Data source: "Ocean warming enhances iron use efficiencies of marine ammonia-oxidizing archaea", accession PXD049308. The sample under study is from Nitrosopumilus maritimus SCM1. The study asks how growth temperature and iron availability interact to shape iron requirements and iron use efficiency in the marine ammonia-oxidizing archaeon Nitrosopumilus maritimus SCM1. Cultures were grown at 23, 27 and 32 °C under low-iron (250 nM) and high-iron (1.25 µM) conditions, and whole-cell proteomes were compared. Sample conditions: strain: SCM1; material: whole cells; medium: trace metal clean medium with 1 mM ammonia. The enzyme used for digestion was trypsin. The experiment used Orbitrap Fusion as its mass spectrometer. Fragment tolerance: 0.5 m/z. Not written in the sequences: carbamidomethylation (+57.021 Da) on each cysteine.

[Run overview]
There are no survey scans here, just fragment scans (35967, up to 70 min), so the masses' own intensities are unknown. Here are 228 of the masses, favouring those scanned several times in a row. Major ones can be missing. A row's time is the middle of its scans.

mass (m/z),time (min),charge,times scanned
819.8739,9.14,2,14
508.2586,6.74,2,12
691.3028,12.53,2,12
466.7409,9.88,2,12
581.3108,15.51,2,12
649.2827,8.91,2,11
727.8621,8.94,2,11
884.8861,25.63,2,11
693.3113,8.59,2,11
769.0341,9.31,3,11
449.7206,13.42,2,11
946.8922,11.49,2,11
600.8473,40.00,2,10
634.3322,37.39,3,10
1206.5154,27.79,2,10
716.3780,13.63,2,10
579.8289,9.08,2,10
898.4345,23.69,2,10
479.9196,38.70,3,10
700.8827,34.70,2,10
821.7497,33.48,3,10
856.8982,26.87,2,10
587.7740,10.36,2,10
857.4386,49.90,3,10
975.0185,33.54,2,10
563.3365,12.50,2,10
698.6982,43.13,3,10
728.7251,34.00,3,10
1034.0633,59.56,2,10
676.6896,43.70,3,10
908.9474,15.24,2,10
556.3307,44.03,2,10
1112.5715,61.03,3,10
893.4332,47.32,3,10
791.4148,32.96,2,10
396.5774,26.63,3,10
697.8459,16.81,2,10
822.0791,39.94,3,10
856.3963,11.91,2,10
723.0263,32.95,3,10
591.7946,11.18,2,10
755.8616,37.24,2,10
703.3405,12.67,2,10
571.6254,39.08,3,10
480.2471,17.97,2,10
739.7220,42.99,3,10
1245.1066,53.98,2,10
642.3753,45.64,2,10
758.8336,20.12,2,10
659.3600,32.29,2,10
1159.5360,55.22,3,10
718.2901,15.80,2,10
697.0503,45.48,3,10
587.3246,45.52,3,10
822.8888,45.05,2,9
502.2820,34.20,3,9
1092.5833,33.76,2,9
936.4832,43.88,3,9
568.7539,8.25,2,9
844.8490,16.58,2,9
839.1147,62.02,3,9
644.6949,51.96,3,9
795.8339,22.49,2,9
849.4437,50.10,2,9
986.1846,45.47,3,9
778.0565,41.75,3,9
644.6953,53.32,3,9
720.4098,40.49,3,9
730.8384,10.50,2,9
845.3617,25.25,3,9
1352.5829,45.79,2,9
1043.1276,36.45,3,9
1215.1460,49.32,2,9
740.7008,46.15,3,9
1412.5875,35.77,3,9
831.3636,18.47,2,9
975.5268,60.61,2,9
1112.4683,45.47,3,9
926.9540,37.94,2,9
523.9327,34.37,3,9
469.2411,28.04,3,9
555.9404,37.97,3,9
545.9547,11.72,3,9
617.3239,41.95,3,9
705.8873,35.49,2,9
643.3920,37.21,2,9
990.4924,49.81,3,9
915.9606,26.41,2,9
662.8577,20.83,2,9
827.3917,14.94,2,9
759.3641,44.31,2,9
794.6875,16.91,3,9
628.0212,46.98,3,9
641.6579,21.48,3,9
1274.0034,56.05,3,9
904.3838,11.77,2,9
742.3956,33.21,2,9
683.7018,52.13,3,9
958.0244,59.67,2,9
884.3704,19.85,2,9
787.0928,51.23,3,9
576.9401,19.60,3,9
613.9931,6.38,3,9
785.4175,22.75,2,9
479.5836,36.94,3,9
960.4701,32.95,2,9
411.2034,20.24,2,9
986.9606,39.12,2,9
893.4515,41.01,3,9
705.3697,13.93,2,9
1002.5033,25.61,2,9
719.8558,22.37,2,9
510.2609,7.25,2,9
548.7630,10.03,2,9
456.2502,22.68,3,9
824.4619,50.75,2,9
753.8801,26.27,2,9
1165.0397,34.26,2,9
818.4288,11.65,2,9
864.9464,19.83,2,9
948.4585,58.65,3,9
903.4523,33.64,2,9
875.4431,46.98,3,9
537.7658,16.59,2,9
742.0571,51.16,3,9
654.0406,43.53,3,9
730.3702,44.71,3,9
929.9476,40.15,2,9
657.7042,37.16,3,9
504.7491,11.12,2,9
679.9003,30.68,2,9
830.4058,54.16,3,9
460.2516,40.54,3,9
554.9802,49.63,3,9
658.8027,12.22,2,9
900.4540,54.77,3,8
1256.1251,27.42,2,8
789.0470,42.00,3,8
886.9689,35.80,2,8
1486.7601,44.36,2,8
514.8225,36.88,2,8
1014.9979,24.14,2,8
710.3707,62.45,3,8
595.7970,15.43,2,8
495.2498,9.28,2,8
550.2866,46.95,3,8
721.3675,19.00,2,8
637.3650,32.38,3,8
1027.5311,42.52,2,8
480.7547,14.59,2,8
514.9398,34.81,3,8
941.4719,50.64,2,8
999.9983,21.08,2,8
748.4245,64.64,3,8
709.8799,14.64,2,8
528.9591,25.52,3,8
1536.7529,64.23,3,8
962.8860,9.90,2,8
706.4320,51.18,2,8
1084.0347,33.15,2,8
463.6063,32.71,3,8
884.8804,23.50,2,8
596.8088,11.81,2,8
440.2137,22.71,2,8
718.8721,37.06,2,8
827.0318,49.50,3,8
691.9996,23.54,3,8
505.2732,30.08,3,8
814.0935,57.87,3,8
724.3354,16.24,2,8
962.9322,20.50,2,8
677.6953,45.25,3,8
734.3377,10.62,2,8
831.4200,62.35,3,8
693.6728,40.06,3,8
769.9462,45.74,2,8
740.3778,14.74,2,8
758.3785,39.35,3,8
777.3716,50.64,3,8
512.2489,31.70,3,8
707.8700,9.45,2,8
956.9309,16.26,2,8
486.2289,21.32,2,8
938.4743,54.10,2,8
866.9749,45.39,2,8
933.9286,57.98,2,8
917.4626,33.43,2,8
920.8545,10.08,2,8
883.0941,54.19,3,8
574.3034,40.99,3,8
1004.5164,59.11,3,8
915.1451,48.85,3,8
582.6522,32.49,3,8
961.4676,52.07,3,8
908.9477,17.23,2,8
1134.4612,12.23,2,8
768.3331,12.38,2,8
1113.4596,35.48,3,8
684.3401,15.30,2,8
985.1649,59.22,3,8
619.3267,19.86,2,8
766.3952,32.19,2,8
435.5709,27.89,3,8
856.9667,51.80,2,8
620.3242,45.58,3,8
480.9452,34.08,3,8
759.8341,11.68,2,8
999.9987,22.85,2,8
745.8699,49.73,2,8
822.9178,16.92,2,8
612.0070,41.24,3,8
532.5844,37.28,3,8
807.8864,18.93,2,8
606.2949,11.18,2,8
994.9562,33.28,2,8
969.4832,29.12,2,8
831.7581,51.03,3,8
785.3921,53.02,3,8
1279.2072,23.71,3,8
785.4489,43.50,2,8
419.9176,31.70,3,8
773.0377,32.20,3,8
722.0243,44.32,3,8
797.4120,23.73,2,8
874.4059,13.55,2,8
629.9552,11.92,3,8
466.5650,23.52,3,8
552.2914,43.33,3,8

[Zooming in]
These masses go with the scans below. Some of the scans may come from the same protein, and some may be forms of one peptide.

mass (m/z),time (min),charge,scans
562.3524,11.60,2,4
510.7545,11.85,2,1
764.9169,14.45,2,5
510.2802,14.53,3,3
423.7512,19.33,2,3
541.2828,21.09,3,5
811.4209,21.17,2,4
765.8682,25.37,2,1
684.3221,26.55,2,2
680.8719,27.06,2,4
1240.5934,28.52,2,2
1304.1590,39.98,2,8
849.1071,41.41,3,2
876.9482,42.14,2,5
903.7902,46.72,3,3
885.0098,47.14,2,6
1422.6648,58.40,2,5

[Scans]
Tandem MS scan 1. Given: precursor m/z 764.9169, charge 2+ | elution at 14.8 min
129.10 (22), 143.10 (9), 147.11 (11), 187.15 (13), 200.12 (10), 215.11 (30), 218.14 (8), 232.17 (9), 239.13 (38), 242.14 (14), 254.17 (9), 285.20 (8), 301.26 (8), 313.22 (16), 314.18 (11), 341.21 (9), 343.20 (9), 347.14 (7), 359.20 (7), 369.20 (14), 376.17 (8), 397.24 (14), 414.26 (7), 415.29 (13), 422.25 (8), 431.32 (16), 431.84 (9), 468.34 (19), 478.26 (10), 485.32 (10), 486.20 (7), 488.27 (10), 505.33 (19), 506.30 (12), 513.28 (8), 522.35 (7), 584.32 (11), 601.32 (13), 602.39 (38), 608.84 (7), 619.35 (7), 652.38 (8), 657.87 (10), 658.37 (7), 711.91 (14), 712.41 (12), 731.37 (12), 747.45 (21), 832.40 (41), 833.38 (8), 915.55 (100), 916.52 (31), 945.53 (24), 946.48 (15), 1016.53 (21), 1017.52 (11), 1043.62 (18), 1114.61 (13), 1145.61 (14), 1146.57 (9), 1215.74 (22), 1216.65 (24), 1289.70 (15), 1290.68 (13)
Peak labels:
mz,ion
147.11,y(1) +K
218.14,y(2) +A
347.14,y(3) +E
915.55,y(9)
1043.62,y(10) +K
522.35,y(10)²⁺
1114.61,y(11) +A
1215.74,y(12) +T
657.87,y(13)²⁺ +V
215.11,b(2) +DV
415.29,b(4) +VT
129.10,y(1)-H2O
200.12,y(2)-H2O
513.28,y(10)-H2O²⁺
397.24,b(4)-H2O
468.34,b(5)-H2O
187.15,a(2)
916.52,y(9)+i
ID: DVVTAKPGVSLDEAK
Est. probability: 99%

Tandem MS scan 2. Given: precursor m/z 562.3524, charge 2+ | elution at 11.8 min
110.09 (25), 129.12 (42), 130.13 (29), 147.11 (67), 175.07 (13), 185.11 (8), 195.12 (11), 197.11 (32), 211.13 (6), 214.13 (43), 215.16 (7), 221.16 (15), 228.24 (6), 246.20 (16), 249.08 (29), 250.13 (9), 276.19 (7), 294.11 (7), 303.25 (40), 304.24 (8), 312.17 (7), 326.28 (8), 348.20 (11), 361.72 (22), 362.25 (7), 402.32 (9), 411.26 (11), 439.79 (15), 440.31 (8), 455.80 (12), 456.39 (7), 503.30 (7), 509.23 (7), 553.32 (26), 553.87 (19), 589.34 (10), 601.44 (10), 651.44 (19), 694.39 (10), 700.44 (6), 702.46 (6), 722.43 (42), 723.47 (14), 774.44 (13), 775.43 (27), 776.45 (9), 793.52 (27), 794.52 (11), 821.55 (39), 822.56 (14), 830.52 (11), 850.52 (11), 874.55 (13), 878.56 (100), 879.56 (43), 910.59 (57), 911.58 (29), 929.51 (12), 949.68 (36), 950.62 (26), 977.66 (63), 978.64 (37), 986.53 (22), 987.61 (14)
Peak labels:
mz,ion
147.11,y(1) +K
246.20,y(2) +V
303.25,y(3) +G
402.32,y(4) +V
601.44,y(7) +GAA
700.44,y(8) +V
910.59,y(10) +PL
455.80,y(10)²⁺
214.13,b(2) +GR
651.44,b(7)
326.28,b(7)²⁺
722.43,b(8) +A
361.72,b(8)²⁺
821.55,b(9) +V
411.26,b(9)²⁺
878.56,b(10) +G
439.79,b(10)²⁺
977.66,b(11) +V
129.12,y(1)-H2O
228.24,y(2)-H2O
197.11,b(2)-NH3
294.11,b(3)-NH3
793.52,a(9)
850.52,a(10)
553.32,prec-H2O²⁺
723.47,b(8)+i
822.56,b(9)+i
879.56,b(10)+i
911.58,y(10)+i
978.64,b(11)+i
ID: GRPLVGAAVGVK
Est. probability: 99%

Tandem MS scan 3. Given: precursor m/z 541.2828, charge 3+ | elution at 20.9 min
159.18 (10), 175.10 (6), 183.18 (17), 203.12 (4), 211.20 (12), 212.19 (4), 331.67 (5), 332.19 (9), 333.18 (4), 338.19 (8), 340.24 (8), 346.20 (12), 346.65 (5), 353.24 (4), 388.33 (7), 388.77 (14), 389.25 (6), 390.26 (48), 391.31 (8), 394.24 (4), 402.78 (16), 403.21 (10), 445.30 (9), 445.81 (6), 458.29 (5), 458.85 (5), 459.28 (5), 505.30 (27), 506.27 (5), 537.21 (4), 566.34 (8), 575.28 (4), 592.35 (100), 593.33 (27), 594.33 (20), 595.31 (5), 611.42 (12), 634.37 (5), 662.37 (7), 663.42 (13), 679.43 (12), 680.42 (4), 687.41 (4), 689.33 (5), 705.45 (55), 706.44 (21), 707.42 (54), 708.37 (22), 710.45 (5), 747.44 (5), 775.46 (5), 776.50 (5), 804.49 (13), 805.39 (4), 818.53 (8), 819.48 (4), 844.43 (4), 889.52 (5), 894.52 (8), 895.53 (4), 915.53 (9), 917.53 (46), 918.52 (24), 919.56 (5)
Peak labels:
mz,ion
175.10,y(1) +R
390.26,y(4) +GGT
505.30,y(5) +D
592.35,y(6) +S
705.45,y(7) +I
353.24,y(7)²⁺
818.53,y(8) +I
915.53,y(9) +P
458.29,y(9)²⁺
537.21,b(5)
707.42,b(7) +GI
804.49,b(8) +P
402.78,b(8)²⁺
917.53,b(9) +I
575.28,y(6)-NH3
687.41,y(7)-H2O
566.34,a(6)
679.43,a(7)
391.31,y(4)+i
506.27,y(5)+i
593.33,y(6)+i
706.44,y(7)+i
708.37,b(7)+i
805.39,b(8)+i
819.48,y(8)+i
918.52,b(9)+i
ID: IGNDHGIPIISDGGTR
Est. probability: 99%

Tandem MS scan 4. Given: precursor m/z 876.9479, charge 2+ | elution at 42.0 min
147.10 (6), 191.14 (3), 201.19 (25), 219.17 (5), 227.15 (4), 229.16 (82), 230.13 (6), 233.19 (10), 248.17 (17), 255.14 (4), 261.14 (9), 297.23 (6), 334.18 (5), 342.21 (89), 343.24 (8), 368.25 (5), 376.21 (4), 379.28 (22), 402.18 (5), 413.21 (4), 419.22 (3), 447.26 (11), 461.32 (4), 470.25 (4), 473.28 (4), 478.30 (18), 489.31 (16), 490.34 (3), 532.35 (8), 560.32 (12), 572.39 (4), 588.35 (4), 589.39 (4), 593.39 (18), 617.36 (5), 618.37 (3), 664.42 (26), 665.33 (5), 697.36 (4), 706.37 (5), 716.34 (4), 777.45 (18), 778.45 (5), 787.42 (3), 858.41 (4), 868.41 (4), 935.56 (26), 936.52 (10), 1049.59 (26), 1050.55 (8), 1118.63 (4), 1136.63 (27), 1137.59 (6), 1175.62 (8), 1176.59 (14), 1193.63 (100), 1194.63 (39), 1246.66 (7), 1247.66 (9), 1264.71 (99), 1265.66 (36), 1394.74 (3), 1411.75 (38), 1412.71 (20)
Peak labels:
mz,ion
147.10,y(1) +K
248.17,y(2) +T
379.28,y(3) +M
478.30,y(4) +V
593.39,y(5) +D
664.42,y(6) +A
777.45,y(7) +I
935.56,y(9) +GT
1049.59,y(10) +N
1136.63,y(11) +S
1193.63,y(12) +G
1264.71,y(13) +A
1411.75,y(14) +F
706.37,y(14)²⁺
229.16,b(2) +DL
342.21,b(3) +L
489.31,b(4) +F
560.32,b(5) +A
617.36,b(6) +G
1118.63,y(11)-H2O
1175.62,y(12)-H2O
1176.59,y(12)-NH3
588.35,y(12)-H2O²⁺
1246.66,y(13)-H2O
1394.74,y(14)-NH3
697.36,y(14)-H2O²⁺
858.41,b(9)-NH3
201.19,a(2)
532.35,a(5)
589.39,a(6)
1247.66,y(13)-NH3 or a(13)
490.34,b(4)+i
665.33,y(6)+i
778.45,y(7)+i
936.52,y(9)+i
1050.55,y(10)+i
1137.59,y(11)+i
1194.63,y(12)+i
1265.66,y(13)+i
1412.71,y(14)+i
ID: DLLFAGSNGTIADVMTK
Est. probability: 99%

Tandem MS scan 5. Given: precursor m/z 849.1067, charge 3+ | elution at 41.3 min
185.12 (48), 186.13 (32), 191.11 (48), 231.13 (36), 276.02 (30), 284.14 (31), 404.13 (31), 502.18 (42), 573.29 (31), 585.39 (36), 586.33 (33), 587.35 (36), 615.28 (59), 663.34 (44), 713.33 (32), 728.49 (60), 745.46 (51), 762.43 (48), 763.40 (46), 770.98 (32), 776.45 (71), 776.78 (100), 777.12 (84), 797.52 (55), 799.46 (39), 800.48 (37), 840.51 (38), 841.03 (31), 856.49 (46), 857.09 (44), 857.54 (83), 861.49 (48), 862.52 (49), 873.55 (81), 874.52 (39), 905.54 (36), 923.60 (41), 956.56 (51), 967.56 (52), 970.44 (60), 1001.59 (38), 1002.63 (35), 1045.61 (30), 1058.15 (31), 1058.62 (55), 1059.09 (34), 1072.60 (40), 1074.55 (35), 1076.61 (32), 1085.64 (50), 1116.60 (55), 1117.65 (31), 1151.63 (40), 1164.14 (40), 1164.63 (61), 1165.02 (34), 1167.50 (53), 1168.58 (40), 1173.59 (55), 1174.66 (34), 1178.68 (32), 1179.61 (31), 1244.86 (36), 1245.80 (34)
Peak labels: none made
ID: no peptide assigned

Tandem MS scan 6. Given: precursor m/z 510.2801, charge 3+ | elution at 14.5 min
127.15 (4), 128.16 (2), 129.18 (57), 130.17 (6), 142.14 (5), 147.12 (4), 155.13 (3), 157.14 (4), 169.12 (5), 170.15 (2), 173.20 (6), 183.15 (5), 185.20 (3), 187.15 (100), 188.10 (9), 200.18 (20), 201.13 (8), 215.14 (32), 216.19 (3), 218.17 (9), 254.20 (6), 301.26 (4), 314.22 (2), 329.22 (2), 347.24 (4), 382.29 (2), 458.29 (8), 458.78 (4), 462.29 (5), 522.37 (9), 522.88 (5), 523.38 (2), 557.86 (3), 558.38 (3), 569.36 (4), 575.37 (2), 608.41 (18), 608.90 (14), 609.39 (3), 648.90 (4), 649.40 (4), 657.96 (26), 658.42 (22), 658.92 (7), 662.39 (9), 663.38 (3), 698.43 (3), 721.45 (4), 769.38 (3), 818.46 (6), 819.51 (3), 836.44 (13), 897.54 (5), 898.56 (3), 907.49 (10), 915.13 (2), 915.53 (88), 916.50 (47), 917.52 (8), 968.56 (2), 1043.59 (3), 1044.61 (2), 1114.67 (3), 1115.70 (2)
Same neutral mass as scan 1, at another charge and at about the same time. Shared peaks include that scan's y(1), y(2), y(3), y(9), y(10), y(10)²⁺, y(11) and y(13)²⁺.
Peak labels:
mz,ion
147.12,y(1) +K
218.17,y(2) +A
347.24,y(3) +E
462.29,y(4) +D
575.37,y(5) +L
662.39,y(6) +S
818.46,y(8) +GV
915.53,y(9) +P
1043.59,y(10) +K
522.37,y(10)²⁺
1114.67,y(11) +A
557.86,y(11)²⁺
608.41,y(12)²⁺ +T
657.96,y(13)²⁺ +V
215.14,b(2) +DV
314.22,b(3) +V
129.18,y(1)-H2O
200.18,y(2)-H2O
329.22,y(3)-H2O
897.54,y(9)-H2O
187.15,a(2)
663.38,y(6)+i
819.51,y(8)+i
898.56,y(9)-H2O+i
916.50,y(9)+i
1044.61,y(10)+i
1115.70,y(11)+i
ID: DVVTAKPGVSLDEAK
Est. probability: 99%

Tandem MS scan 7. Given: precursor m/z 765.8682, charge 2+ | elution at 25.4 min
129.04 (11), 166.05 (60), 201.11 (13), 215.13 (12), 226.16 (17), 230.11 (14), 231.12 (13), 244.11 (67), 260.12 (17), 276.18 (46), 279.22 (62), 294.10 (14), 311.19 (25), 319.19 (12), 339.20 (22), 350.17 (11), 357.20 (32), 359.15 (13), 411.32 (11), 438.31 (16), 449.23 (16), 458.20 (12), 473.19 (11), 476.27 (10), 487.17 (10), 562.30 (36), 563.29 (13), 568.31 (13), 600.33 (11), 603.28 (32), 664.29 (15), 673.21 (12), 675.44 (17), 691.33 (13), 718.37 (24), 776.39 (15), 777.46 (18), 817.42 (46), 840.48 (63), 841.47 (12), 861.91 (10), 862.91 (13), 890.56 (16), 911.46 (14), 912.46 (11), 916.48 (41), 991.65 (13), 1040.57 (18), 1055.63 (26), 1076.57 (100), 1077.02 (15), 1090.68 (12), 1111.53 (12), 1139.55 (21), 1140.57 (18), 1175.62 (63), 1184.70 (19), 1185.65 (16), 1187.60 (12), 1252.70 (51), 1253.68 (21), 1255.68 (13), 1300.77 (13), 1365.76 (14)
Peak labels:
mz,ion
166.05,y(1) +M[+15.9949]
279.22,y(2) +L
840.48,y(7)
1055.63,y(9) +SQ
1184.70,y(10) +E
1255.68,y(11) +A
129.04,b(2) +AG
276.18,b(3) +F
476.27,b(5) +AE
563.29,b(6) +S
691.33,b(7) +Q
1040.57,b(10) +PHD
1139.55,b(11) +V
1252.70,b(12) +L
1365.76,b(13) +L
458.20,b(5)-H2O
319.19,a(4)
841.47,y(7)+i
1140.57,b(11)+i
1185.65,y(10)+i
1253.68,b(12)+i
ID: AGFAESQPHDVLLM[+15.9949]
Est. probability: 99%

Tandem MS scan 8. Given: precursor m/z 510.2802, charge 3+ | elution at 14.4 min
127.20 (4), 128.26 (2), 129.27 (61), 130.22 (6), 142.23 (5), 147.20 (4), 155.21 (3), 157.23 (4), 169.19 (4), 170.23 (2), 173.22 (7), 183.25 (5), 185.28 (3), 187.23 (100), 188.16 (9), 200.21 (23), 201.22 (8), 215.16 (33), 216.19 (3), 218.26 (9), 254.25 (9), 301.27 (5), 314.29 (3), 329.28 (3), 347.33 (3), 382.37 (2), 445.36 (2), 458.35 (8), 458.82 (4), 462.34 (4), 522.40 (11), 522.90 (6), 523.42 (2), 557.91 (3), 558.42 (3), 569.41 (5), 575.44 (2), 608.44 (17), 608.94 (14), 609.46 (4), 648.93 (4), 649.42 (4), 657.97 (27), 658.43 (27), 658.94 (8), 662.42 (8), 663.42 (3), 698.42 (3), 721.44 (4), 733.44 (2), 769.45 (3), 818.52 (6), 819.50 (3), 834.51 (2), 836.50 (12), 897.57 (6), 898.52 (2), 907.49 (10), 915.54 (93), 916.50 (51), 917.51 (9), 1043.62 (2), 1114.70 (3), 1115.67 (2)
The same precursor as scan 6 and at about the same time. The peaks in common include scan 6's y(8), y(9), y(10), y(10)²⁺, y(11), y(11)²⁺, y(12)²⁺ and y(13)²⁺.
Peak labels:
mz,ion
147.20,y(1) +K
218.26,y(2) +A
462.34,y(4) +DE
575.44,y(5) +L
662.42,y(6) +S
818.52,y(8) +GV
915.54,y(9) +P
1043.62,y(10) +K
522.40,y(10)²⁺
1114.70,y(11) +A
557.91,y(11)²⁺
608.44,y(12)²⁺ +T
657.97,y(13)²⁺ +V
215.16,b(2) +DV
314.29,b(3) +V
129.27,y(1)-H2O
200.21,y(2)-H2O
329.28,y(3)-H2O
897.57,y(9)-H2O
187.23,a(2)
663.42,y(6)+i
819.50,y(8)+i
916.50,y(9)+i
1115.67,y(11)+i
ID: DVVTAKPGVSLDEAK
Est. probability: 99%

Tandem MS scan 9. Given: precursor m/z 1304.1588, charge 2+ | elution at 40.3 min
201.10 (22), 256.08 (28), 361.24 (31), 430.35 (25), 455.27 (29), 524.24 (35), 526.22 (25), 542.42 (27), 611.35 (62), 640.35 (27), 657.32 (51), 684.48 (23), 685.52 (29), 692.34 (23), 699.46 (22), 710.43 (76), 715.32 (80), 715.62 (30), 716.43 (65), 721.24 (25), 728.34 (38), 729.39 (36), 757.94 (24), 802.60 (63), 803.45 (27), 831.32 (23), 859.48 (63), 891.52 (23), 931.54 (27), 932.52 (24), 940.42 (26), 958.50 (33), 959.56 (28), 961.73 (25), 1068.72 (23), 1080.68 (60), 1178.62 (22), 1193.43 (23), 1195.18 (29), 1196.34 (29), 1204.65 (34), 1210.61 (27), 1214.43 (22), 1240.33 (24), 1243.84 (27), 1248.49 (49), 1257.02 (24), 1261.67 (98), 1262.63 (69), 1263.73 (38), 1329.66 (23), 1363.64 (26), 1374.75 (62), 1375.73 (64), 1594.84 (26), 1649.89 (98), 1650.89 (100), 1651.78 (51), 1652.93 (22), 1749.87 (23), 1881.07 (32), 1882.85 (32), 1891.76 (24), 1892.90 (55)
Peak labels:
mz,ion
361.24,y(3) +LTK
715.32,y(7)
802.60,y(8) +S
931.54,y(9) +E
1204.65,y(12) +GTD
1261.67,y(13) +G
1374.75,y(14) +L
1649.89,y(17) +GSM
256.08,b(3) +ALA
455.27,b(6) +AGA
542.42,b(7) +S
728.34,b(9) +SV
859.48,b(10) +M
958.50,b(11) +V
1892.90,b(21)
524.24,b(7)-H2O
611.35,b(8)-H2O
710.43,b(9)-H2O
940.42,y(19)²⁺ or b(11)-H2O
803.45,y(8)+i
1262.63,y(13)+i
1650.89,y(17)+i
ID: ALAAGASSVMVGSMLGGTDESPGTVLTK
Est. probability: 90%

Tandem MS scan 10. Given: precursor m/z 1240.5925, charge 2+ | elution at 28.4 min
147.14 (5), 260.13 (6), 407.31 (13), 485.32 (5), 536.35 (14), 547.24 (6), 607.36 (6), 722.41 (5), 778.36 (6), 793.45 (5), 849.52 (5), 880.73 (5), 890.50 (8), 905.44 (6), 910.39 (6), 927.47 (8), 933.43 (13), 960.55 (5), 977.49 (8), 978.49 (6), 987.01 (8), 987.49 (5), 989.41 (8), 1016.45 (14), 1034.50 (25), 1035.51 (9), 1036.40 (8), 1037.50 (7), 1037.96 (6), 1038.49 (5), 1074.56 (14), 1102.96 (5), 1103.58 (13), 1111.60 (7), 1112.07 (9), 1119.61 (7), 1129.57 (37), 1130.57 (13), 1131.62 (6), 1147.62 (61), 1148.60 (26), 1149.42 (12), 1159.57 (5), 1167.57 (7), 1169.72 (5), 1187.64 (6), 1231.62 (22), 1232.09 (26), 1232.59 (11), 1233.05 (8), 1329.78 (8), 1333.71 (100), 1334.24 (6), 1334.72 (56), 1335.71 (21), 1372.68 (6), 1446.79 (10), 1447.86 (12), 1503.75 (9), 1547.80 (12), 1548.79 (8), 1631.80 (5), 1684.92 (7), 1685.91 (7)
Peak labels:
mz,ion
147.14,y(1) +K
260.13,y(2) +I
407.31,y(3) +F
536.35,y(4) +E
607.36,y(5) +A
849.52,y(7) +QN
977.49,y(8) +Q
1333.71,y(11) +PQM
1446.79,y(12) +I
1547.80,y(13) +T
1684.92,y(14) +H
987.01,y(17)²⁺ +CGA
1112.07,y(19)²⁺ +SY
933.43,b(9)
1034.50,b(10) +T
1147.62,b(11) +I
1372.68,b(13) +PQ
1503.75,b(14) +M
1631.80,b(15) +Q
1167.57,b(21)²⁺
960.55,y(8)-NH3
778.36,b(8)-H2O
1016.45,b(10)-H2O
1129.57,b(11)-H2O
905.44,a(9)
1119.61,a(11)
1231.62,prec-H2O²⁺
978.49,y(8)+i
1035.51,b(10)+i
1130.57,b(11)-H2O+i
1148.60,b(11)+i
1548.79,y(13)+i
1685.91,y(14)+i
ID: SGLSYCGAHTIPQMQQNAEFIK
Est. probability: 99%

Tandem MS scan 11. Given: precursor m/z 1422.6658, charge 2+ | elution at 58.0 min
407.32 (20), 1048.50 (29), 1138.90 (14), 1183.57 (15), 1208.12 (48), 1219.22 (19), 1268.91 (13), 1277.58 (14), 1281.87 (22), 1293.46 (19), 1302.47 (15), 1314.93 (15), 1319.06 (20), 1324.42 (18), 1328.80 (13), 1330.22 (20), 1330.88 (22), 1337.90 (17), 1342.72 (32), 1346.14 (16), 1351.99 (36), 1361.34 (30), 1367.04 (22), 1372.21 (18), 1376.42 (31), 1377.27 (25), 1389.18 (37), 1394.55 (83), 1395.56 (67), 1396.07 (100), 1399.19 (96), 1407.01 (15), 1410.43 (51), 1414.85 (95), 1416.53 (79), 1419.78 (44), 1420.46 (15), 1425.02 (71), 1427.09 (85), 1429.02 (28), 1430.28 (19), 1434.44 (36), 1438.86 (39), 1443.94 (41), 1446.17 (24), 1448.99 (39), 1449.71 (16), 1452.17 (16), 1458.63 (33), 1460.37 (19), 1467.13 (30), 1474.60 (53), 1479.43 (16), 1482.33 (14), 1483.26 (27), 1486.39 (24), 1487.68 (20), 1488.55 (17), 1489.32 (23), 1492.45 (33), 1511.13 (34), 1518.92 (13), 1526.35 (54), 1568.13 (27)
Peak labels:
mz,ion
407.32,y(3) +PYK
ID: ETGSISLEDDLNDYVAEGVEAMVPYK
Est. probability: 60%
Other possibilities: something unlisted [40%]

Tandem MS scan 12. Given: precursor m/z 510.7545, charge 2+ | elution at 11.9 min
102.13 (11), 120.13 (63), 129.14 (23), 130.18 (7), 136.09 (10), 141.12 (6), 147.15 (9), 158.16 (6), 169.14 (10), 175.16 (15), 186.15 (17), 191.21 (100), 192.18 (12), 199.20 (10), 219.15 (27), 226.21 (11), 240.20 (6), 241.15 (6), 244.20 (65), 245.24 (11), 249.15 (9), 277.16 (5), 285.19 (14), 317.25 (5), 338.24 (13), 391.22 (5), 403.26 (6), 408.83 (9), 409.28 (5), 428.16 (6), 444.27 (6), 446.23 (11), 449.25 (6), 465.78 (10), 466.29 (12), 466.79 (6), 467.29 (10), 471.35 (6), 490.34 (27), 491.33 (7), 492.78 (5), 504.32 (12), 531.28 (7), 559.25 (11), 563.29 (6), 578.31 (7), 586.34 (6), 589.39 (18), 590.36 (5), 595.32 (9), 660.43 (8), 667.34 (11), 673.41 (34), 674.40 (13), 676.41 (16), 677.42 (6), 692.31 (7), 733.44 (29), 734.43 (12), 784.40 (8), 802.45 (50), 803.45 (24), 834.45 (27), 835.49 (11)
Peak labels:
mz,ion
147.15,y(1) +K
244.20,y(2) +P
471.35,y(4) +NI
586.34,y(5) +D
673.41,y(6) +S
802.45,y(7) +E
219.15,b(2) +AF
129.14,y(1)-H2O
226.21,y(2)-H2O
784.40,y(7)-H2O
191.21,a(2)
120.13,immonium F
674.40,y(6)+i
803.45,y(7)+i
ID: AFESDNIPK
Est. probability: 99%

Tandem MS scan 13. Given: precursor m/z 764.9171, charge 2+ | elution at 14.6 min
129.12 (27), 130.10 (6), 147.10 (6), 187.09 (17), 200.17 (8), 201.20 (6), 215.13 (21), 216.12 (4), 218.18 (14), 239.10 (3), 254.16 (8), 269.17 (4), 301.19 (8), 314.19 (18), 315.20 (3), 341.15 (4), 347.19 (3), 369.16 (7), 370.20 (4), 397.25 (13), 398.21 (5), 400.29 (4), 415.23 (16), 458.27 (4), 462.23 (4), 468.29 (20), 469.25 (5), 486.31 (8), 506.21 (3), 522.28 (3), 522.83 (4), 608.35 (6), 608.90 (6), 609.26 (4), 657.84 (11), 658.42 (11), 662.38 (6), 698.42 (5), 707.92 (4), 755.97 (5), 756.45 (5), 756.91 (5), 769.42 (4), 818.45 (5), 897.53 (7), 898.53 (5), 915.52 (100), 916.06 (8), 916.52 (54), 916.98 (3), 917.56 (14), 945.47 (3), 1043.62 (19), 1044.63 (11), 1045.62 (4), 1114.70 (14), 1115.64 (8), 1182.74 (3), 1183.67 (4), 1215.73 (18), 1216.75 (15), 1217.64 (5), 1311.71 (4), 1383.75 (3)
The same precursor as scan 1 and at about the same time. The peaks in common include that scan's y(2), y(3), y(9), y(10), y(10)²⁺, y(11), y(12) and y(13)²⁺.
Peak labels:
mz,ion
147.10,y(1) +K
218.18,y(2) +A
347.19,y(3) +E
462.23,y(4) +D
662.38,y(6) +SL
818.45,y(8) +GV
915.52,y(9) +P
1043.62,y(10) +K
522.28,y(10)²⁺
1114.70,y(11) +A
1215.73,y(12) +T
608.35,y(12)²⁺
657.84,y(13)²⁺ +V
215.13,b(2) +DV
314.19,b(3) +V
415.23,b(4) +T
486.31,b(5) +A
1182.74,b(12)
1311.71,b(13) +E
129.12,y(1)-H2O
200.17,y(2)-H2O
897.53,y(9)-H2O
397.25,b(4)-H2O
468.29,b(5)-H2O
187.09,a(2)
755.97,prec-H2O²⁺
469.25,b(5)-H2O+i
1044.63,y(10)+i
1115.64,y(11)+i
1216.75,y(12)+i
ID: DVVTAKPGVSLDEAK
Est. probability: 99%

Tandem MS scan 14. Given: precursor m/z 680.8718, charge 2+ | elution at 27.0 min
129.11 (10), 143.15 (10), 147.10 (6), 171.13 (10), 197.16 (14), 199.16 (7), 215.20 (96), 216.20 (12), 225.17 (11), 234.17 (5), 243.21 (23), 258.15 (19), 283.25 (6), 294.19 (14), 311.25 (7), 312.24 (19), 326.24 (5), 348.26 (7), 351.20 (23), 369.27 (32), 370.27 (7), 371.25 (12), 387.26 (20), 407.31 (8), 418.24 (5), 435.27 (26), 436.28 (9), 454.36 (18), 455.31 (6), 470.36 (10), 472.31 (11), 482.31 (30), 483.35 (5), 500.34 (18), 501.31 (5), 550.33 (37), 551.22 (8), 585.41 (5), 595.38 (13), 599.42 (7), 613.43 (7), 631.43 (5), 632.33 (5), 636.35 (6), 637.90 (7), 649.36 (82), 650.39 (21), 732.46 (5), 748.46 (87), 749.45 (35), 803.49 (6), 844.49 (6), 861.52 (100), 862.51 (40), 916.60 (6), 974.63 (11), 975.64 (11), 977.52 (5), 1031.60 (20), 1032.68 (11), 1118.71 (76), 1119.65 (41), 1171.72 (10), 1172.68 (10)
Peak labels:
mz,ion
147.10,y(1) +K
234.17,y(2) +S
348.26,y(3) +N
435.27,y(4) +S
550.33,y(5) +D
649.36,y(6) +V
748.46,y(7) +V
861.52,y(8) +L
974.63,y(9) +L
1031.60,y(10) +G
1118.71,y(11) +S
243.21,b(2) +EI
387.26,b(4) +SG
500.34,b(5) +L
613.43,b(6) +L
129.11,y(1)-H2O
418.24,y(4)-NH3
631.43,y(6)-H2O
632.33,y(6)-NH3
844.49,y(8)-NH3
225.17,b(2)-H2O
312.24,b(3)-H2O
369.27,b(4)-H2O
482.31,b(5)-H2O
595.38,b(6)-H2O
215.20,a(2)
472.31,a(5)
585.41,a(6)
436.28,y(4)+i
501.31,b(5)+i
551.22,y(5)+i
650.39,y(6)+i
749.45,y(7)+i
862.51,y(8)+i
1032.68,y(10)+i
1119.65,y(11)+i
ID: EISGLLVVDSNSK
Est. probability: 99%

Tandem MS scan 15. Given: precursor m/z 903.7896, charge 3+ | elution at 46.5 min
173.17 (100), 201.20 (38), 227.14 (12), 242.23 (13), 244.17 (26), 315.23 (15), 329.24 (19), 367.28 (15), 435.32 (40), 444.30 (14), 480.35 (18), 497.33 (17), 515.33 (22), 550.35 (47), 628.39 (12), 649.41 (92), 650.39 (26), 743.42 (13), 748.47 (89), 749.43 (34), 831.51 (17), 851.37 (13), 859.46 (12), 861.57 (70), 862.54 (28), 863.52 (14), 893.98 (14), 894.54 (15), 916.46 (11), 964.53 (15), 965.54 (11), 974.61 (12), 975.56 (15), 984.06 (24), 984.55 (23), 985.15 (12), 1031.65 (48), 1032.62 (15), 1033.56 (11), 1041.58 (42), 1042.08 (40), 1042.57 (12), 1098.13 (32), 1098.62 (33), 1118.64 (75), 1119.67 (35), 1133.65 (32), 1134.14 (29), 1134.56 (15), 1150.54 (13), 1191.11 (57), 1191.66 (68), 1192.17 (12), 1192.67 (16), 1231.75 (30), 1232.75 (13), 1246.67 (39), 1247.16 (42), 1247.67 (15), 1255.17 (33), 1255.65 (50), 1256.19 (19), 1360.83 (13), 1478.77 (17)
Compared with scan 14, the neutral mass is about 1348.62 Da heavier. The peaks in common include that scan's y(4), y(5), y(6), y(7), y(8), y(9), y(10) and y(11).
Peak labels:
mz,ion
435.32,y(4)
550.35,y(5) +D
649.41,y(6) +V
748.47,y(7) +V
861.57,y(8) +L
974.61,y(9) +L
1031.65,y(10) +G
1118.64,y(11) +S
1231.75,y(12) +I
1360.83,y(13) +E
984.06,y(18)²⁺
1041.58,y(19)²⁺ +D
1098.13,y(20)²⁺ +L
1133.65,y(21)²⁺ +A
1191.11,y(22)²⁺ +D
1255.17,y(23)²⁺ +Q
201.20,b(2) +SI
329.24,b(3) +Q
444.30,b(4) +D
515.33,b(5) +A
628.39,b(6) +L
743.42,b(7) +D
1478.77,b(13)
859.46,b(16)-H2O²⁺
173.17,a(2)
497.33,b(5)-H2O or y(14)³⁺
650.39,y(6)+i
749.43,y(7)+i
862.54,y(8)+i
1032.62,y(10)+i
1119.67,y(11)+i
1232.75,y(12)+i
ID: SIQDALDYAEDKEISGLLVVDSNSK
Est. probability: 99%

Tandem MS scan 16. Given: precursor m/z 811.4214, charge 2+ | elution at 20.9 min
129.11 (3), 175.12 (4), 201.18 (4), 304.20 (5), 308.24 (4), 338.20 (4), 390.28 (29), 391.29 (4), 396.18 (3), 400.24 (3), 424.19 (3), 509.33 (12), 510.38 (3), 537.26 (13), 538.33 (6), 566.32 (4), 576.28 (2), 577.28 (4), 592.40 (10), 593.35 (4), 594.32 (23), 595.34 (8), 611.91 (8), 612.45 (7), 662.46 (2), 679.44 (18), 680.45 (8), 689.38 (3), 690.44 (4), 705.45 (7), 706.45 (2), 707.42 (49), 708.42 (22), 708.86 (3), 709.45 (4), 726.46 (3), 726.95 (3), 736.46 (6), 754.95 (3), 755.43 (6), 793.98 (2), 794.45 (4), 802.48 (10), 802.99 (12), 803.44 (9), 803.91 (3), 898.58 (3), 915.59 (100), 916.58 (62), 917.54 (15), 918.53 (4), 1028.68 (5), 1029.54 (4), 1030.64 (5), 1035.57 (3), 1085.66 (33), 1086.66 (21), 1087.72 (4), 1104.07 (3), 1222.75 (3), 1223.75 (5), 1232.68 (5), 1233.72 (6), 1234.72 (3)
Same neutral mass as scan 3, in a different charge state and at about the same time. Recurring here: that scan's b(5), b(7), y(1), y(4), y(6), y(7) and y(9).
Peak labels:
mz,ion
175.12,y(1) +R
390.28,y(4) +GGT
592.40,y(6) +SD
705.45,y(7) +I
915.59,y(9) +PI
1028.68,y(10) +I
1085.66,y(11) +G
1222.75,y(12) +H
611.91,y(12)²⁺
726.46,y(14)²⁺ +ND
754.95,y(15)²⁺ +G
400.24,b(4)
537.26,b(5) +H
594.32,b(6) +G
707.42,b(7) +I
1030.64,b(10) +PII
1232.68,b(12) +SD
898.58,y(9)-NH3
576.28,b(6)-H2O
577.28,b(6)-NH3
689.38,b(7)-H2O
690.44,b(7)-NH3
509.33,a(5)
566.32,a(6)
679.44,a(7)
802.48,prec-H2O²⁺
391.29,y(4)+i
538.33,b(5)+i
593.35,y(6)+i
595.34,b(6)+i
706.45,y(7)+i
708.42,b(7)+i
916.58,y(9)+i
1029.54,y(10)+i
1086.66,y(11)+i
ID: IGNDHGIPIISDGGTR
Est. probability: 99%

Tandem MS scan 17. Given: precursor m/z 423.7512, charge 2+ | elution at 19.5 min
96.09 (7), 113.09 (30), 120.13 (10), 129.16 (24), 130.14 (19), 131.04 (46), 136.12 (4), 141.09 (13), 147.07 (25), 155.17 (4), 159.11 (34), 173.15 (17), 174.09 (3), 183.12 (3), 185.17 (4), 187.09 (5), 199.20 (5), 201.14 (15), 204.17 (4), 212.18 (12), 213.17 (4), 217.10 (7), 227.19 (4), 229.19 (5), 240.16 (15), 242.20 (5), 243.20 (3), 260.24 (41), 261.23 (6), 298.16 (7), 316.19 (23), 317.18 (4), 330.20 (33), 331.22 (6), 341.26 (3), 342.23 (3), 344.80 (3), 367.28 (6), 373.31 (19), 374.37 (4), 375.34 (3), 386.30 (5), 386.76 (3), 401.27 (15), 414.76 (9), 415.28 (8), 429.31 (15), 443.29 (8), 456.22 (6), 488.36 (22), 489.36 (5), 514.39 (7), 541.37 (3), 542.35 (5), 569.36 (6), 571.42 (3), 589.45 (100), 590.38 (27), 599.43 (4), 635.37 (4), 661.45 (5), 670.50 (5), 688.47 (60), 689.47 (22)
Peak labels:
mz,ion
147.07,y(1) +K
260.24,y(2) +L
373.31,y(3) +I
488.36,y(4) +D
589.45,y(5) +T
688.47,y(6) +V
344.80,y(6)²⁺
159.11,b(2) +GT
129.16,y(1)-H2O
242.20,y(2)-H2O
571.42,y(5)-H2O
670.50,y(6)-H2O
141.09,b(2)-H2O
240.16,b(3)-H2O
341.26,b(4)-H2O
456.22,b(5)-H2O
569.36,b(6)-H2O
131.04,a(2)
414.76,prec-H2O²⁺
374.37,y(3)+i
489.36,y(4)+i
590.38,y(5)+i
689.47,y(6)+i
ID: GTVTDILK
Est. probability: 99%

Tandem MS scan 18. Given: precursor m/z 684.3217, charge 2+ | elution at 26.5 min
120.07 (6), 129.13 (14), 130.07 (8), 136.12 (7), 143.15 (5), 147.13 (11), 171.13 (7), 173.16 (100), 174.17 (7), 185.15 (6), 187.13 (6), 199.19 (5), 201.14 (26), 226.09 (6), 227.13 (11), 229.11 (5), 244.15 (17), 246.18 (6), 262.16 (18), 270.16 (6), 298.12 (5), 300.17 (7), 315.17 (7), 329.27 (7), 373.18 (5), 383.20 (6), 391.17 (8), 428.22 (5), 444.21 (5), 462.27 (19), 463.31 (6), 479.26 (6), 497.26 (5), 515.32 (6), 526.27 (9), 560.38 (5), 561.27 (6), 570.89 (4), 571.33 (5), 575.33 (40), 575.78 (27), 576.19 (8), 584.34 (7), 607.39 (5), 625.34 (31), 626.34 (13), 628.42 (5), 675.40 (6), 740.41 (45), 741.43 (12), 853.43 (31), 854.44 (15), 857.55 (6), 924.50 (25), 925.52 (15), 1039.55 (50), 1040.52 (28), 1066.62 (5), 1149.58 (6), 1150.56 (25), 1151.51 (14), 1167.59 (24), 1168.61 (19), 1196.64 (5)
Compared with scan 15, the neutral mass is about 1341.72 Da lighter. The peaks in common include that scan's b(2), b(3), b(5) and b(6). Shifted by that mass, divided by the ion's charge: scan 15's y(23)²⁺ to 584.34 (y(10)²⁺ here).
Peak labels:
mz,ion
147.13,y(1) +K
262.16,y(2) +D
391.17,y(3) +E
462.27,y(4) +A
625.34,y(5) +Y
740.41,y(6) +D
853.43,y(7) +L
924.50,y(8) +A
1039.55,y(9) +D
1167.59,y(10) +Q
584.34,y(10)²⁺
201.14,b(2) +SI
329.27,b(3) +Q
515.32,b(5) +DA
628.42,b(6) +L
129.13,y(1)-H2O
244.15,y(2)-H2O
373.18,y(3)-H2O
607.39,y(5)-H2O
1149.58,y(10)-H2O
1150.56,y(10)-NH3
575.33,y(10)-H2O²⁺
497.26,b(5)-H2O
173.16,a(2)
675.40,prec-H2O²⁺
136.12,immonium Y
463.31,y(4)+i
626.34,y(5)+i
741.43,y(6)+i
854.44,y(7)+i
925.52,y(8)+i
1040.52,y(9)+i
1151.51,y(10)-NH3+i
1168.61,y(10)+i
ID: SIQDALDYAEDK
Est. probability: 99%

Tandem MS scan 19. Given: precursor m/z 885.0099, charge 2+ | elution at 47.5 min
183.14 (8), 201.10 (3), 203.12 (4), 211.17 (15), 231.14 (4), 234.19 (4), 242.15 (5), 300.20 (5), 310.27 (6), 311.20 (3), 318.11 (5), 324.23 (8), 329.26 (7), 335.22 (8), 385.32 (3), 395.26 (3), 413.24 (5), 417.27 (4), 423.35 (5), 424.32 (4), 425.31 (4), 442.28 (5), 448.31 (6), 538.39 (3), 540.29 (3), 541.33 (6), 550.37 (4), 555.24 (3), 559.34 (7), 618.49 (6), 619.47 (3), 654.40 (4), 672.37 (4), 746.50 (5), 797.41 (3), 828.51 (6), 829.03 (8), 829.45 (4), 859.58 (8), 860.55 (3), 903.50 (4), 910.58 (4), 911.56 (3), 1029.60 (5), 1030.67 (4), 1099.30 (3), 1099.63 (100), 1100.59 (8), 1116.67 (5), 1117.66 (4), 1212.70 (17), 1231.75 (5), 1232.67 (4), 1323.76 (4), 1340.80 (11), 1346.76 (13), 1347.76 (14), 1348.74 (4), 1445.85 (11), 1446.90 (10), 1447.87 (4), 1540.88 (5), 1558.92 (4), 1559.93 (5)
Peak labels:
mz,ion
234.19,y(2) +SK
335.22,y(3) +T
448.31,y(4) +I
618.49,y(6) +GL
746.50,y(7) +Q
859.58,y(8) +I
1029.60,y(10) +GI
1116.67,y(11) +S
1231.75,y(12) +D
1346.76,y(13) +D
1445.85,y(14) +V
1558.92,y(15) +I
828.51,y(16)²⁺ +P
211.17,b(2) +LP
324.23,b(3) +I
423.35,b(4) +V
538.39,b(5) +D
797.41,b(8) +DSG
910.58,b(9) +I
318.11,y(3)-NH3
1099.63,y(11)-NH3
1540.88,y(15)-H2O
183.14,a(2)
395.26,a(4)
619.47,y(6)+i
860.55,y(8)+i
911.56,b(9)+i
1030.67,y(10)+i
1100.59,y(11)-NH3+i
1232.67,y(12)+i
1347.76,y(13)+i
1446.90,y(14)+i
1559.93,y(15)+i
ID: LPIVDDSGIIQGLITSK
Est. probability: 99%

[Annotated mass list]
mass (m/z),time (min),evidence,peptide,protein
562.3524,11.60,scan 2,GRPLVGAAVGVK,guaB
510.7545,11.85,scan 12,AFESDNIPK,Uncharacterized protein (A9A1C3)
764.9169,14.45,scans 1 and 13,DVVTAKPGVSLDEAK,guaB
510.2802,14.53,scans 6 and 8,DVVTAKPGVSLDEAK,guaB
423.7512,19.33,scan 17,GTVTDILK,guaB
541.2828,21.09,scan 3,IGNDHGIPIISDGGTR,guaB
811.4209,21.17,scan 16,IGNDHGIPIISDGGTR,guaB
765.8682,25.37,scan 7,AGFAESQPHDVLLM[+15.9949],guaB
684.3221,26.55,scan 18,SIQDALDYAEDK,guaB
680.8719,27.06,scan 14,EISGLLVVDSNSK,guaB
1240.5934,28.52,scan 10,SGLSYCGAHTIPQMQQNAEFIK,guaB
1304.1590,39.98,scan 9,ALAAGASSVMVGSMLGGTDESPGTVLTK,guaB
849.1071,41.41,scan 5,unassigned,-
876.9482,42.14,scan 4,DLLFAGSNGTIADVMTK,guaB
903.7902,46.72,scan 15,SIQDALDYAEDKEISGLLVVDSNSK,guaB
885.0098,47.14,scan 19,LPIVDDSGIIQGLITSK,guaB
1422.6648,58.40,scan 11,ETGSISLEDDLNDYVAEGVEAMVPYK (uncertain),"guaB, if the peptide is right"

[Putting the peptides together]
- Scans 1, 2, 3, 4, 6, 7, 8, 9, 10, 13, 14, 15, 16, 17, 18 and 19: 12 peptides of Inosine-5'-monophosphate dehydrogenase (guaB, A9A5Y7). These scans cover residues 104-128, 137-168, 179-195, 212-223, 323-338, 346-373, 423-430, 438-459 and 463-476 of its 476 residues. Scan 11 may belong here too.